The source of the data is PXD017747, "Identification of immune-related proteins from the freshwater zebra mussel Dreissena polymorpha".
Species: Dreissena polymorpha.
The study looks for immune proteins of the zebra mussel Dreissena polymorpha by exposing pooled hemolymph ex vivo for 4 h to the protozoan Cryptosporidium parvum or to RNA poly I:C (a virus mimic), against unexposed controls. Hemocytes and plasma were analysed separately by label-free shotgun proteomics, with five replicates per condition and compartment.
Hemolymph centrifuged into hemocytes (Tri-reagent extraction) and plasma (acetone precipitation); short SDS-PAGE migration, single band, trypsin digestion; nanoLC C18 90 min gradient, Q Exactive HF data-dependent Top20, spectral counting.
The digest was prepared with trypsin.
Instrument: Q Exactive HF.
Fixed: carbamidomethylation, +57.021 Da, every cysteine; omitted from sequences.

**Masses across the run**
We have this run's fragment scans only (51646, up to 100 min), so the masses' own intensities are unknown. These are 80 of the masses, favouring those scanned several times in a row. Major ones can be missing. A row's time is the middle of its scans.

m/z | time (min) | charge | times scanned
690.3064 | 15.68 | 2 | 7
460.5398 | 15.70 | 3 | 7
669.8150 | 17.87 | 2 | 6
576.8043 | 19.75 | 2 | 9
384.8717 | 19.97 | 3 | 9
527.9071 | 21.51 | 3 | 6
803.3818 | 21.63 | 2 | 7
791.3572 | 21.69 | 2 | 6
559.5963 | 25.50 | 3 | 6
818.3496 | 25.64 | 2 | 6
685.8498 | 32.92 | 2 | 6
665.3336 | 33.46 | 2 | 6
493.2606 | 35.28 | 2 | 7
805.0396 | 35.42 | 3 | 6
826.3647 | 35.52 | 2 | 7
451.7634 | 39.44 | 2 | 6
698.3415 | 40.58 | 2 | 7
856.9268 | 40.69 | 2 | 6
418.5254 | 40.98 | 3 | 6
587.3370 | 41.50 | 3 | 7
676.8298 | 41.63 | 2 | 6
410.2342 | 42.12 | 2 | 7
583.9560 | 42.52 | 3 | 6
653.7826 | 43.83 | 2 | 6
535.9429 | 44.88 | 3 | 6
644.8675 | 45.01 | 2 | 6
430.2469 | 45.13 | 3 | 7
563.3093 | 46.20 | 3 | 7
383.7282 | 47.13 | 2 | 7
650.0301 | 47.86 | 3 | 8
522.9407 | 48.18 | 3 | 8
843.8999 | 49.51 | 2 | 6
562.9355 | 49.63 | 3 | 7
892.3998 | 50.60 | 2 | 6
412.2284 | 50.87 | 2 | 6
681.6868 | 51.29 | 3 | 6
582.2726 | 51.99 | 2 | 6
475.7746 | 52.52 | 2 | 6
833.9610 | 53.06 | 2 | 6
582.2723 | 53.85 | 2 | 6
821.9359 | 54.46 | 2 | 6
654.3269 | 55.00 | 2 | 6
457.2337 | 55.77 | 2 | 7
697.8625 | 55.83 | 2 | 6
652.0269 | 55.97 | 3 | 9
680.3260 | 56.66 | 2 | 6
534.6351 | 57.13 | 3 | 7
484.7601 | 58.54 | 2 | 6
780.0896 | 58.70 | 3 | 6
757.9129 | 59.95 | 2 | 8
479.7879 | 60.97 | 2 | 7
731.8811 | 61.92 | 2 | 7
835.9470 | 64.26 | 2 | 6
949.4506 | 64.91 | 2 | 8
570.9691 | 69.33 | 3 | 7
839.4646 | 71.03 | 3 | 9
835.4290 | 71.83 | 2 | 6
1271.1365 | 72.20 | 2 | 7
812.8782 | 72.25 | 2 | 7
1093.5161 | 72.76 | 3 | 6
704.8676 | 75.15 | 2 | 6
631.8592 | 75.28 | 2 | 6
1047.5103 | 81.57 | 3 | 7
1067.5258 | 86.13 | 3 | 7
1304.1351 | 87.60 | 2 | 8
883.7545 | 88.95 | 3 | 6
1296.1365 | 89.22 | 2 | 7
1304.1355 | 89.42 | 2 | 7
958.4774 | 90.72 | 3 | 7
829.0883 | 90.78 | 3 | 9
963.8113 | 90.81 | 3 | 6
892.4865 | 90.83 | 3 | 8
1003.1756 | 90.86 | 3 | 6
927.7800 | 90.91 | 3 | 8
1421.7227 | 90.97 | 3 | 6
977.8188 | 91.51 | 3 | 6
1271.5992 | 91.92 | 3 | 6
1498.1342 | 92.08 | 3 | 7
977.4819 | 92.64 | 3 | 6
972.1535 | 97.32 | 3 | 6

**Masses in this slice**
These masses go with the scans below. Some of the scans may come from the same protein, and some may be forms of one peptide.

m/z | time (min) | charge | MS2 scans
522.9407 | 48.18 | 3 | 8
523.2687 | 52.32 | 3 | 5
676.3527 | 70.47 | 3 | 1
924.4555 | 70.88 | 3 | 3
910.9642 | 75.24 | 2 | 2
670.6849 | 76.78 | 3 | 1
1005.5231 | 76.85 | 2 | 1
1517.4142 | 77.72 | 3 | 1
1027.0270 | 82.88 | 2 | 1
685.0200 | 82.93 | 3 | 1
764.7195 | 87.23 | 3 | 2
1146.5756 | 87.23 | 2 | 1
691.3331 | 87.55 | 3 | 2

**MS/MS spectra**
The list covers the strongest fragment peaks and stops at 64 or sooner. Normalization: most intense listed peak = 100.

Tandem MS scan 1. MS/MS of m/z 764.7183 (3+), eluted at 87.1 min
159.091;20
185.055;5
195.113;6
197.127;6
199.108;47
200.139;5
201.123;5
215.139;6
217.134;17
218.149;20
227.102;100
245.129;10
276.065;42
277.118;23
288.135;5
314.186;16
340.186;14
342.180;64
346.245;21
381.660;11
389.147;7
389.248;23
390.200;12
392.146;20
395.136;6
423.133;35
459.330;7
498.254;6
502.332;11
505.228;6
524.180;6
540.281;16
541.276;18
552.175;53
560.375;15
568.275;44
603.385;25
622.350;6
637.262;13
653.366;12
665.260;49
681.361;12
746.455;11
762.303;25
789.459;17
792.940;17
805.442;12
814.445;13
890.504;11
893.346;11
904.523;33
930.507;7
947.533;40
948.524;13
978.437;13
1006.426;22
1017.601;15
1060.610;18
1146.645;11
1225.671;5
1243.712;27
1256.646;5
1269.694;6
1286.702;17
Sequence: CDFELPPFPEIGTWTIK(carb)AK
Confidence: probable
Lower-ranked matches: none close
Protein: NTR domain-containing protein (DPMN_172131, A0A9D4E2J1)
What each peak is:
mz,ion
159.091,imm W
200.139,y2-H2O
201.123,y2-NH3
218.149,y2
276.065,b2
340.186,internal-ELP
342.180,internal-PPF
389.248,y3
390.200,internal-FEL
392.146,internal-DFE
395.136,a3
423.133,b3
498.254,internal-PEIGT
502.332,y4
505.228,internal-DFEL
524.180,a4
552.175,b4
568.275,internal-PPFPE
603.385,y5
637.262,a5
665.260,b5
681.361,internal-PPFPEI
762.303,b6
789.459,y6
805.442,y14-H2O^2+
814.445,y14^2+
890.504,y7
930.507,y8-NH3
947.533,y8
978.437,a8
1006.426,b8
1060.610,y9
1269.694,y11-NH3
1286.702,y11

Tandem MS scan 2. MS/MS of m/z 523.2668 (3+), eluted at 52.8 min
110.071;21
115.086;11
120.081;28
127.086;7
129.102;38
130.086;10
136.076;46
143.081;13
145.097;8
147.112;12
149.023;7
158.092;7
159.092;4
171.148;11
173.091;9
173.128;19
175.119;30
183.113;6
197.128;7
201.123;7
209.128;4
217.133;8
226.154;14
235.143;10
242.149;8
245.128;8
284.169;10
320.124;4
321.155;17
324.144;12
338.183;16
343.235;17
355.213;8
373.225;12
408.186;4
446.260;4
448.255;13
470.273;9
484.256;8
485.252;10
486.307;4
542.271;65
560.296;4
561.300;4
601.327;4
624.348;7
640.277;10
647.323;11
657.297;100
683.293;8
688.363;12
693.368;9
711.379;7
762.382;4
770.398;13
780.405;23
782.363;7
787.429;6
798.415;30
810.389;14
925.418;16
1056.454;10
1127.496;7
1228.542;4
Sequence: KPFPPGSSIN(deam)GFYR
Confidence: confident
Lower-ranked matches: none close
Protein: NTR domain-containing protein (DPMN_172131, A0A9D4E2J1)
What each peak is:
mz,ion
120.081,imm F
136.076,imm Y
158.092,y1-NH3
173.128,internal-SI-CO
175.119,y1
183.113,internal-SI-H2O
201.123,internal-SI
209.128,b2-NH3
217.133,internal-PF-CO
226.154,b2
245.128,internal-PF
284.169,b5^2+
320.124,internal-N(deam)GF
321.155,y2-NH3
338.183,y2
355.213,b3-H2O
373.225,b3
470.273,b4
485.252,y3
542.271,y4
624.348,b6
640.277,y5-NH3
657.297,y5
693.368,b7-H2O
711.379,b7
770.398,y6
780.405,b8-H2O
798.415,b8

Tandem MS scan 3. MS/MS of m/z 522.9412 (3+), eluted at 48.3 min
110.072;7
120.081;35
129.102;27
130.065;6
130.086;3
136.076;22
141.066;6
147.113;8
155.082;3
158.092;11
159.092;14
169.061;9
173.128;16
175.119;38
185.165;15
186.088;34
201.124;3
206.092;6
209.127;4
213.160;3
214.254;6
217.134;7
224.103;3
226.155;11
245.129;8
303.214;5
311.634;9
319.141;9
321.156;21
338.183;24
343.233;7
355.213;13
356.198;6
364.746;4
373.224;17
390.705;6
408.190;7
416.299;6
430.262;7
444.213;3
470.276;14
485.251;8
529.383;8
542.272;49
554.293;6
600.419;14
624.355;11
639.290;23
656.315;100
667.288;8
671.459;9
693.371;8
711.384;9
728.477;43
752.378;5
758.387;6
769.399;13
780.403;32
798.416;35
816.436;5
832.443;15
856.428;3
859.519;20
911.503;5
Relative to scan 2, this peptide measures about 0.98 Da lighter. Recurring here: that scan's b4, b6, b7, b8, y1, y2, y3 and y4. Moved by the same mass: that scan's y5 to 656.315.
Sequence: KPFPPGSSINGFYR
Confidence: confident
Lower-ranked matches: none close
Protein: NTR domain-containing protein (DPMN_172131, A0A9D4E2J1)
What each peak is:
mz,ion
120.081,imm F
136.076,imm Y
155.082,internal-PG
158.092,y1-NH3
173.128,internal-SI-CO
175.119,y1
201.124,internal-SI
209.127,b2-NH3
217.134,internal-PF-CO
226.155,b2
245.129,internal-PF
319.141,internal-NGF
321.156,y2-NH3
338.183,y2
355.213,b3-H2O
356.198,b7^2+
373.224,b3
390.705,b8-H2O^2+
470.276,b4
485.251,y3
542.272,y4
624.355,b6
639.290,y5-NH3
656.315,y5
693.371,b7-H2O
711.384,b7
752.378,y6-NH3
769.399,y6
780.403,b8-H2O
798.416,b8
856.428,y7
911.503,b9

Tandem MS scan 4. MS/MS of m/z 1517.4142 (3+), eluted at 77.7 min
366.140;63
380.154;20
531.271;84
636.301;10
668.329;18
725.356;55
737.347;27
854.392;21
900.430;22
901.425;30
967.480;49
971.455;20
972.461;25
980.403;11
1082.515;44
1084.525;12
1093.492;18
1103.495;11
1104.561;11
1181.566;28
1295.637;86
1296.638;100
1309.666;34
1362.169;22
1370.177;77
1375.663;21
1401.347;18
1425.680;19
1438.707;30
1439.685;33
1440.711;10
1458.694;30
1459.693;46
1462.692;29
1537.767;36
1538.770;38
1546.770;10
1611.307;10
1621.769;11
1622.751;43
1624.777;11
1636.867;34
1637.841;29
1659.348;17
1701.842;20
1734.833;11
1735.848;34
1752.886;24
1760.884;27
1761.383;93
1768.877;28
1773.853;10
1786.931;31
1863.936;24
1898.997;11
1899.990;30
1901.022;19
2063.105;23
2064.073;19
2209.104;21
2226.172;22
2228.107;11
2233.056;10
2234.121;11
Sequence: VFTPGFSNYGEQIQLQPFTADETNNIVVEKVDLEGHPQMR as its M+2 isotope
Confidence: likely
Lower-ranked matches: VFTPGFSNYGEQ(deam)IQLQPFTADETNNIVVEKVDLEGHPQMR as its M+1 isotope, unlikely
Protein: NTR domain-containing protein (DPMN_172131, A0A9D4E2J1), if the peptide is right
What each peak is, taking the likeliest candidate:
mz,ion
531.271,y4
668.329,y5
725.356,y6
854.392,y7
967.480,y8
1082.515,y9
1104.561,y19^2+
1181.566,y10
1309.666,y11
1370.177,y24^2+
1425.680,y25-NH3^2+
1438.707,y12
1537.767,y13
1538.770,y13 isotope
1611.307,y28^2+
1636.867,y14

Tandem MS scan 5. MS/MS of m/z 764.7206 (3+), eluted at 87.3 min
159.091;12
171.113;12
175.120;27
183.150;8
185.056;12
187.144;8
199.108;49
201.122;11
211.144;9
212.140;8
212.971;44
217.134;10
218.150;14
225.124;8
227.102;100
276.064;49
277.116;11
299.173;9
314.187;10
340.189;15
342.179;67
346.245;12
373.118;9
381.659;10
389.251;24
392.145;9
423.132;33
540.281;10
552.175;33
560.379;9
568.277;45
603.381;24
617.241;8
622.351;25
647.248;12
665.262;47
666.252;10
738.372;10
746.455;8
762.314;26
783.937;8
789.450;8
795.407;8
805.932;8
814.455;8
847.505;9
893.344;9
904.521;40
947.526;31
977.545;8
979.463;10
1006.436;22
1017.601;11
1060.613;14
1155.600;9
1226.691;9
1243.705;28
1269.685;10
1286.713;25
Same precursor as scan 1 and at about the same time. Recurring here: scan 1's y2, y3, y5, y6, y8, y9, y11 and y14^2+.
Sequence: CDFELPPFPEIGTWTIK(carb)AK
Confidence: probable
Lower-ranked matches: none close
Protein: NTR domain-containing protein (DPMN_172131, A0A9D4E2J1)
What each peak is:
mz,ion
159.091,imm W
201.122,y2-NH3
218.150,y2
276.064,b2
340.189,internal-ELP
342.179,internal-PPF
389.251,y3
392.145,internal-DFE
423.132,b3
552.175,b4
568.277,internal-PPFPE
603.381,y5
647.248,b5-H2O
665.262,b5
762.314,b6
789.450,y6
805.932,y14-NH3^2+
814.455,y14^2+
947.526,y8
1006.436,b8
1060.613,y9
1269.685,y11-NH3
1286.713,y11

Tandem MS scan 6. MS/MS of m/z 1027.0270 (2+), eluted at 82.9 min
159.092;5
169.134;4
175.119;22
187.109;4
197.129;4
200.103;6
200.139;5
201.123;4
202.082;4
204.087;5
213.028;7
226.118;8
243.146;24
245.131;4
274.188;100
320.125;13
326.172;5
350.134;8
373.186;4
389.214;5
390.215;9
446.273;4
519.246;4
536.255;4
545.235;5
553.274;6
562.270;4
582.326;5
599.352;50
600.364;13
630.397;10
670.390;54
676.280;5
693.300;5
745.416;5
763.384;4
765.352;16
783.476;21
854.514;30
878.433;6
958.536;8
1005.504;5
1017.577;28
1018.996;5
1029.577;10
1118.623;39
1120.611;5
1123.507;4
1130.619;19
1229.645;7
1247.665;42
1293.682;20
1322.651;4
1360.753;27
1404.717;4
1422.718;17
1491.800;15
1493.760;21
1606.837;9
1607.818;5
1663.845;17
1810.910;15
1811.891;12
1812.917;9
Sequence: AK(carb)FGDMLETYAIAPIDVR
Confidence: probable
Lower-ranked matches: none close
Protein: NTR domain-containing protein (DPMN_172131, A0A9D4E2J1)
What each peak is:
mz,ion
175.119,y1
226.118,b2-NH3
243.146,b2
245.131,internal-ML
274.188,y2
320.125,internal-FGD
326.172,internal-PID
373.186,b3-NH3
389.214,y3
390.215,b3
545.235,b5-NH3
562.270,b5
582.326,y5-NH3
599.352,y5
670.390,y6
676.280,b6-NH3
693.300,b6
783.476,y7
854.514,y8
1017.577,y9
1118.623,y10
1229.645,y11-H2O
1247.665,y11
1360.753,y12
1491.800,y13
1606.837,y14
1663.845,y15
1810.910,y16

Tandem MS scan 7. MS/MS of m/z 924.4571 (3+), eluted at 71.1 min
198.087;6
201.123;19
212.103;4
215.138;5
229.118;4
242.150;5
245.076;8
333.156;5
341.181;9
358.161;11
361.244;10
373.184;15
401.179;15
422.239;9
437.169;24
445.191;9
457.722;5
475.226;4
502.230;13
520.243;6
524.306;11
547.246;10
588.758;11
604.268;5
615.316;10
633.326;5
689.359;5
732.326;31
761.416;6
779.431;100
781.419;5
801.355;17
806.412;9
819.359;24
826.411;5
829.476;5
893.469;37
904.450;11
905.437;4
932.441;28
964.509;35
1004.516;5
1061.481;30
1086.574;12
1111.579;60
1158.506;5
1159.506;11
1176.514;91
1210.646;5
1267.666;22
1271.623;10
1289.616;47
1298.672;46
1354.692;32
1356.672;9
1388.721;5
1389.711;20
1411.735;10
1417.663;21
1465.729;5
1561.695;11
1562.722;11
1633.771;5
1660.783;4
Sequence: RTDSSGQSLEDLQSGVFANPGTYTLK
Confidence: confident
Lower-ranked matches: none close
Protein: NTR domain-containing protein (DPMN_172131, A0A9D4E2J1)
What each peak is:
mz,ion
201.123,internal-SL
212.103,internal-NP
215.138,internal-TL
229.118,internal-DL
242.150,internal-LQ
245.076,internal-ED
333.156,internal-FAN
358.161,internal-LED
361.244,y3
373.184,b3
401.179,b8-H2O^2+
445.191,internal-SLED
457.722,b9-H2O^2+
520.243,internal-PGTYT
524.306,y4
547.246,b5
588.758,b11^2+
604.268,b6
633.326,internal-PGTYTL
732.326,b7
761.416,y7-H2O
779.431,y7
801.355,b8-H2O
819.359,b8
893.469,y8
904.450,a9
932.441,b9
964.509,y9
1061.481,b10
1111.579,y10
1158.506,b11-H2O
1176.514,b11
1210.646,y11
1267.666,y12
1354.692,y13
1417.663,b13
1465.729,y14-NH3
1561.695,b15
1660.783,b16

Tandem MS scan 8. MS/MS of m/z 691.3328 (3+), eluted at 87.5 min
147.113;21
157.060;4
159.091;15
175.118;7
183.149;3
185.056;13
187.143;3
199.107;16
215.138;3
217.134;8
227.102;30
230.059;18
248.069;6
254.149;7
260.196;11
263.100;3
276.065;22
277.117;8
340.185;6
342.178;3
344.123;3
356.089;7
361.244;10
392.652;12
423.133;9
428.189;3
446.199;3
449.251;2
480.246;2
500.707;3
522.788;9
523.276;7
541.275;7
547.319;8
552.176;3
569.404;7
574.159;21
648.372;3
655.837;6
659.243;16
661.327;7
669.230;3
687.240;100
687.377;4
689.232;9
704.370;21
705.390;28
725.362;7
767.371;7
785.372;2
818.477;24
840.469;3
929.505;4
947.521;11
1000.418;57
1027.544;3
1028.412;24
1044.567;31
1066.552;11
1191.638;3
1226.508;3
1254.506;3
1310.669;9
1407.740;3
Sequence: no peptide assigned

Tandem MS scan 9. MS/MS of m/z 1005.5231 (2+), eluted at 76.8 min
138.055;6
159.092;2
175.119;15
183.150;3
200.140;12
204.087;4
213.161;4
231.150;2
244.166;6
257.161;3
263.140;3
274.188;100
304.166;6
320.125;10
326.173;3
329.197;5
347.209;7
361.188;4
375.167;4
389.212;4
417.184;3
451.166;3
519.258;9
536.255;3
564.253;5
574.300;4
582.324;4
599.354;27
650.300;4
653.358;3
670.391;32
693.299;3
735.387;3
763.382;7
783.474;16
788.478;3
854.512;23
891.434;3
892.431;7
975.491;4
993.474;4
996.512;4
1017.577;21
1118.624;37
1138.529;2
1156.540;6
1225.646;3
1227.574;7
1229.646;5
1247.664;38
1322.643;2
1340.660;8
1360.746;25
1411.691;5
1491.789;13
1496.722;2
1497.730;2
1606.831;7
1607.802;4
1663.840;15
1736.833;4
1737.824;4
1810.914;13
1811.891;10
Against scan 6, the neutral mass is about 43.01 Da lighter. Recurring here: that scan's y9, y10, y11, y12, y13, y14, y15 and y16. Shifted by that mass: scan 6's b2 to 200.140, b3 to 347.209, b5 to 519.258, b6 to 650.300.
Sequence: AKFGDMLETYAIAPIDVR
Confidence: confident
Lower-ranked matches: none close
Protein: NTR domain-containing protein (DPMN_172131, A0A9D4E2J1)
What each peak is:
mz,ion
175.119,y1
200.140,b2
257.161,y2-NH3
274.188,y2
320.125,internal-FGD
326.173,internal-PID
329.197,b3-H2O
347.209,b3
389.212,y3
417.184,internal-GDML
451.166,internal-FGDM
519.258,b5
582.324,y5-NH3
599.354,y5
650.300,b6
653.358,y6-NH3
670.391,y6
735.387,a7
763.382,b7
783.474,y7
854.512,y8
892.431,b8
993.474,b9
996.512,precursor-H2O^2+
1017.577,y9
1118.624,y10
1138.529,b10-H2O
1156.540,b10
1227.574,b11
1229.646,y11-H2O
1247.664,y11
1322.643,b12-H2O
1340.660,b12
1360.746,y12
1411.691,b13
1491.789,y13
1606.831,y14
1663.840,y15
1810.914,y16

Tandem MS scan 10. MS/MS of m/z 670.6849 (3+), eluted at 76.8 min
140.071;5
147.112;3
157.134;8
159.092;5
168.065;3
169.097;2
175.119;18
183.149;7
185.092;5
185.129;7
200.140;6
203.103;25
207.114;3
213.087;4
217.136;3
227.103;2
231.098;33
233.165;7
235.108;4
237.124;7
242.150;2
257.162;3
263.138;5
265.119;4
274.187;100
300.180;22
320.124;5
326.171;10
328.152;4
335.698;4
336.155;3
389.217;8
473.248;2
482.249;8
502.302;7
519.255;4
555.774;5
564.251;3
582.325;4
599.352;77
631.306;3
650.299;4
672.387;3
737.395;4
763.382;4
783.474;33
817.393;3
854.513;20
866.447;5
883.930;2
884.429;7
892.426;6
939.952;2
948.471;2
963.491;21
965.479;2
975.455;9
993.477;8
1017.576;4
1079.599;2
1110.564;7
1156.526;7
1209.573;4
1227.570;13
Same neutral mass as scan 9, at another charge and at about the same time. Shared peaks include that scan's b11, y1, y2, y3, y5, y7, y8 and y9.
Sequence: AKFGDMLETYAIAPIDVR
Confidence: confident
Lower-ranked matches: none close
Protein: NTR domain-containing protein (DPMN_172131, A0A9D4E2J1)
What each peak is:
mz,ion
157.134,internal-AI-CO
169.097,internal-AP
175.119,y1
185.129,internal-AI
200.140,b2
203.103,internal-ET-CO
207.114,internal-YA-CO
213.087,internal-ET-H2O
231.098,internal-ET
235.108,internal-YA
237.124,internal-TY-CO
257.162,y2-NH3
265.119,internal-TY
274.187,y2
300.180,y5^2+
320.124,internal-FGD
326.171,internal-PID
335.698,y6^2+
336.155,internal-TYA
389.217,y3
502.302,y4
519.255,b5
582.325,y5-NH3
599.352,y5
650.299,b6
737.395,y13-H2O^2+
763.382,b7
783.474,y7
854.513,y8
892.426,b8
965.479,a9
975.455,b9-H2O
993.477,b9
1017.576,y9
1156.526,b10
1209.573,b11-H2O
1227.570,b11

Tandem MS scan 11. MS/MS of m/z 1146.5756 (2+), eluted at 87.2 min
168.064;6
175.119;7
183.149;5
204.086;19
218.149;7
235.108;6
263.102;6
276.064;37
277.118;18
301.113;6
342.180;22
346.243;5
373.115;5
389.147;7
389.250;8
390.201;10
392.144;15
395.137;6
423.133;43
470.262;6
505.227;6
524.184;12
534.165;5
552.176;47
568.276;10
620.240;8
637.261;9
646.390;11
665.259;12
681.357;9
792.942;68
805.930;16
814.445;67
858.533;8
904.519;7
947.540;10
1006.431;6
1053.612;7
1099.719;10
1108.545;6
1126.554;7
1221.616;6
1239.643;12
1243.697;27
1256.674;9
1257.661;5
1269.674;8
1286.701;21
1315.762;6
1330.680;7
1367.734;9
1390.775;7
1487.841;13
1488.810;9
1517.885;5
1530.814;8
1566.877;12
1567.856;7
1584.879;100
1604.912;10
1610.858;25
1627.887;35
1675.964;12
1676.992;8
Same neutral mass and time as scan 1, whose b4, b5, b8, y2, y3, y8, y11 and y14^2+ recur. So this is probably the same peptide, although on its own this scan gives no match.
Sequence: unassigned

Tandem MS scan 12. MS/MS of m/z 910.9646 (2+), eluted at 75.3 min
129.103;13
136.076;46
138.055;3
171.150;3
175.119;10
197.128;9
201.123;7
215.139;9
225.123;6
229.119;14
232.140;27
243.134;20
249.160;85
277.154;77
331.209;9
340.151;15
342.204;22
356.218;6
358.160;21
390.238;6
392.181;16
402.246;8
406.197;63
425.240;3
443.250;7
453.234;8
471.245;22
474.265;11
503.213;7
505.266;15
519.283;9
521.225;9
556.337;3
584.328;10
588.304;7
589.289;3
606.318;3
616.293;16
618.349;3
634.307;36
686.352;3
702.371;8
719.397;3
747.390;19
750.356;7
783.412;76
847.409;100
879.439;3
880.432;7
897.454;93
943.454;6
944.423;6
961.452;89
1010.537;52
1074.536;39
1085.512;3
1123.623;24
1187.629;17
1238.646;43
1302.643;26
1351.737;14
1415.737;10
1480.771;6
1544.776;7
Sequence: YLEIDLINPSNM(ox)AVGR
Confidence: confident
Lower-ranked matches: none close
Protein: NTR domain-containing protein (DPMN_172131, A0A9D4E2J1)
What each peak is:
mz,ion
136.076,imm Y
175.119,y1
201.123,internal-ID-CO
215.139,internal-LE-CO
225.123,internal-LE-H2O
229.119,internal-ID
232.140,y2
243.134,internal-LE
249.160,a2
277.154,b2
331.209,y3
340.151,internal-EID-H2O
342.204,internal-IDL
356.218,internal-LEI
358.160,internal-EID
402.246,y4
406.197,b3
471.245,internal-LEID
519.283,b4
616.293,b5-H2O
634.307,b5
719.397,a6
747.390,b6
750.356,y7
783.412,y8-CH4SO
847.409,y8
897.454,y9-CH4SO
944.423,y9-NH3
961.452,y9
1010.537,y10-CH4SO
1074.536,y10
1123.623,y11-CH4SO
1187.629,y11
1238.646,y12-CH4SO
1302.643,y12
1351.737,y13-CH4SO
1415.737,y13
1480.771,y14-CH4SO
1544.776,y14

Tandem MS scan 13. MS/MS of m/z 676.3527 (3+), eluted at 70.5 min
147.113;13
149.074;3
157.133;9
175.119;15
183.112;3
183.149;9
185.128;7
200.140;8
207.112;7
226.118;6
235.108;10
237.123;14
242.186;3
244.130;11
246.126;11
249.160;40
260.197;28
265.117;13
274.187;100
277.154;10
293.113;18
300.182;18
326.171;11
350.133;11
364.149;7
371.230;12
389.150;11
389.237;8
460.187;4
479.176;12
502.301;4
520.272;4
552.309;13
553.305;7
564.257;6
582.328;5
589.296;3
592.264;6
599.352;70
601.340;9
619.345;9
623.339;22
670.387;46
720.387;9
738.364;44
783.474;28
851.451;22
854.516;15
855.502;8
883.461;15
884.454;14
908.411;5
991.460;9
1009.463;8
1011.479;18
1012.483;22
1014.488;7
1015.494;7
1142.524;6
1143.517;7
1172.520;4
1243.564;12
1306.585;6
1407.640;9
Sequence: AKFGDM(ox)LETYAIAPIDVR as its M+1 isotope
Confidence: confident
Lower-ranked matches: none close
Protein: NTR domain-containing protein (DPMN_172131, A0A9D4E2J1)
What each peak is:
mz,ion
175.119,y1
183.112,b2-NH3
200.140,b2
274.187,y2
300.182,y5^2+
326.171,internal-PID
502.301,y4
582.328,y5-NH3
599.352,y5
670.387,y6
783.474,y7
854.516,y8
908.411,b8
991.460,b9-H2O
1009.463,b9
1172.520,b10
1243.564,b11

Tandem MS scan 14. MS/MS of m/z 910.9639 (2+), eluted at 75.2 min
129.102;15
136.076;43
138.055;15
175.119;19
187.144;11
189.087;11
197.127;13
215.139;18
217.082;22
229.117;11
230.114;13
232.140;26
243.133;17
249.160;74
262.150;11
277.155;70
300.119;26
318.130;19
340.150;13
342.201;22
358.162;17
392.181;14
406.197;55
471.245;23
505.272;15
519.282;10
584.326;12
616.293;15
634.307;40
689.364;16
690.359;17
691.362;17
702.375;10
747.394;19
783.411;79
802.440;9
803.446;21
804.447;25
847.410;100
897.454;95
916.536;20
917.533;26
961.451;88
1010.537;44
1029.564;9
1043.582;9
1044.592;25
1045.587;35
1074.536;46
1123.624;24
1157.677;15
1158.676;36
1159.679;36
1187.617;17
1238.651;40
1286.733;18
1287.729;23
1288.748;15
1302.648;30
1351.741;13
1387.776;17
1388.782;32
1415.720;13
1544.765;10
Same precursor as scan 12 and at about the same time. Recurring here: scan 12's y2, y8, y9, y10, y11, y12, y13 and y14.
Sequence: YLEIDLINPSNM(ox)AVGR
Confidence: confident
Lower-ranked matches: none close
Protein: NTR domain-containing protein (DPMN_172131, A0A9D4E2J1)
What each peak is:
mz,ion
136.076,imm Y
175.119,y1
232.140,y2
249.160,a2
277.155,b2
340.150,internal-EID-H2O
342.201,internal-IDL
358.162,internal-EID
406.197,b3
471.245,internal-LEID
519.282,b4
616.293,b5-H2O
634.307,b5
747.394,b6
783.411,y8-CH4SO
847.410,y8
897.454,y9-CH4SO
961.451,y9
1010.537,y10-CH4SO
1074.536,y10
1123.624,y11-CH4SO
1187.617,y11
1238.651,y12-CH4SO
1302.648,y12
1351.741,y13-CH4SO
1415.720,y13
1544.765,y14

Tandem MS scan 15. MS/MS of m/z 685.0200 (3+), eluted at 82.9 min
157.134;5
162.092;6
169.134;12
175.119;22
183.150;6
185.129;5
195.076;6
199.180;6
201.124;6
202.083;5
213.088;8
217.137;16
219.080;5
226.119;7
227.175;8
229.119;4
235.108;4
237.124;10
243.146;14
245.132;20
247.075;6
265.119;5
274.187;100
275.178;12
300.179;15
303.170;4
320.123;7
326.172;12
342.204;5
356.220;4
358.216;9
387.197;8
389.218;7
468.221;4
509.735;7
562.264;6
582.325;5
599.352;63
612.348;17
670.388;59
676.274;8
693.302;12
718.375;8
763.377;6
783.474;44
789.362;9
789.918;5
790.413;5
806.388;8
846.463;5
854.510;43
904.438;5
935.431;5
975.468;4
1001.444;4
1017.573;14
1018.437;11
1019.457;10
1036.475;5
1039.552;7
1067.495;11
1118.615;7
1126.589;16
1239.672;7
The same neutral mass as scan 6, in a different charge state and at about the same time. Shared peaks include scan 6's y2, y3, y5, y6, y7, y8, y9 and y10.
Sequence: AK(carb)FGDMLETYAIAPIDVR
Confidence: possible
Lower-ranked matches: (carb)-AKFGDMLETYAIAPIDVR, unlikely
Protein: NTR domain-containing protein (DPMN_172131, A0A9D4E2J1)
What each peak is, taking the likeliest candidate:
mz,ion
157.134,internal-AI-CO
175.119,y1
185.129,internal-AI
201.124,internal-ID-CO
217.137,internal-ML-CO
219.080,internal-DM-CO
226.119,b2-NH3
229.119,internal-ID
235.108,internal-YA
237.124,internal-TY-CO
243.146,b2
245.132,internal-ML
247.075,internal-DM
265.119,internal-TY
274.187,y2
300.179,y5^2+
320.123,internal-FGD
326.172,internal-PID
389.218,y3
468.221,b8^2+
509.735,b9-H2O^2+
562.264,b5
582.325,y5-NH3
599.352,y5
670.388,y6
676.274,b6-NH3
693.302,b6
783.474,y7
789.362,b7-NH3
806.388,b7
854.510,y8
935.431,b8
1017.573,y9
1019.457,b9-NH3
1036.475,b9
1118.615,y10

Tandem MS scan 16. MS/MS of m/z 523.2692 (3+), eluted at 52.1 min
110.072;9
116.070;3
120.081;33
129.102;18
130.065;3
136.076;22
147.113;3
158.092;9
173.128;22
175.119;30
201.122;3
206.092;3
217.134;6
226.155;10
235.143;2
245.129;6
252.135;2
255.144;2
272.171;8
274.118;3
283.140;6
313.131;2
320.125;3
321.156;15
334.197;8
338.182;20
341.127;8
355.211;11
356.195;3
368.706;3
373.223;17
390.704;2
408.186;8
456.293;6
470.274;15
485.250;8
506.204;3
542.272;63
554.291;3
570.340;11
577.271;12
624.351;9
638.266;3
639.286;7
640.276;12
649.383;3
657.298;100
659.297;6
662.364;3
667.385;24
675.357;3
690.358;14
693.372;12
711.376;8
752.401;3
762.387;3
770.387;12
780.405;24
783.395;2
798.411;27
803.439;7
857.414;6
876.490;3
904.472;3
Same precursor as scan 2. The peaks in common include scan 2's b7, b8, y1, y2, y3, y4, y5 and y6.
Sequence: KPFPPGSSIN(deam)GFYR
Confidence: confident
Lower-ranked matches: none close
Protein: NTR domain-containing protein (DPMN_172131, A0A9D4E2J1)
What each peak is:
mz,ion
120.081,imm F
136.076,imm Y
158.092,y1-NH3
173.128,internal-SI-CO
175.119,y1
201.122,internal-SI
217.134,internal-PF-CO
226.155,b2
245.129,internal-PF
252.135,internal-PPG
320.125,internal-N(deam)GF
321.156,y2-NH3
338.182,y2
355.211,b3-H2O
356.195,b7^2+
373.223,b3
390.704,b8-H2O^2+
470.274,b4
485.250,y3
542.272,y4
624.351,b6
640.276,y5-NH3
657.298,y5
693.372,b7-H2O
711.376,b7
770.387,y6
780.405,b8-H2O
798.411,b8
857.414,y7

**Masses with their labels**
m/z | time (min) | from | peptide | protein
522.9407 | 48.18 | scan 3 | KPFPPGSSINGFYR | NTR domain-containing protein (A0A9D4E2J1)
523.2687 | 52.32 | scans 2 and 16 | KPFPPGSSIN(deam)GFYR | NTR domain-containing protein (A0A9D4E2J1)
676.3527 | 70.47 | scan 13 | AKFGDM(ox)LETYAIAPIDVR as its M+1 isotope | NTR domain-containing protein (A0A9D4E2J1)
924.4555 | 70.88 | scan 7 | RTDSSGQSLEDLQSGVFANPGTYTLK | NTR domain-containing protein (A0A9D4E2J1)
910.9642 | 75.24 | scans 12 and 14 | YLEIDLINPSNM(ox)AVGR | NTR domain-containing protein (A0A9D4E2J1)
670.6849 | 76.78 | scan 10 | AKFGDMLETYAIAPIDVR | NTR domain-containing protein (A0A9D4E2J1)
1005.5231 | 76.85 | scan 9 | AKFGDMLETYAIAPIDVR | NTR domain-containing protein (A0A9D4E2J1)
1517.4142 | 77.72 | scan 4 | VFTPGFSNYGEQIQLQPFTADETNNIVVEKVDLEGHPQMR as its M+2 isotope (uncertain) | NTR domain-containing protein (A0A9D4E2J1), if the peptide is right
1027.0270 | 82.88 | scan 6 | AK(carb)FGDMLETYAIAPIDVR | NTR domain-containing protein (A0A9D4E2J1)
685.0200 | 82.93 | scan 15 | AK(carb)FGDMLETYAIAPIDVR (site uncertain) | NTR domain-containing protein (A0A9D4E2J1)
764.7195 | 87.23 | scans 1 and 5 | CDFELPPFPEIGTWTIK(carb)AK | NTR domain-containing protein (A0A9D4E2J1)
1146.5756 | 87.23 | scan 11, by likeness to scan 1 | CDFELPPFPEIGTWTIK(carb)AK | NTR domain-containing protein (A0A9D4E2J1)
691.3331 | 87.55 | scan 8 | unknown | -

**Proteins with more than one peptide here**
- Scans 1, 2, 3, 5, 6, 7, 9, 10, 12, 13, 14, 15 and 16: 5 peptides of NTR domain-containing protein (DPMN_172131, A0A9D4E2J1). These scans cover residues 165-229 and 410-435 of its 1747 residues. Scan 4 may belong here too.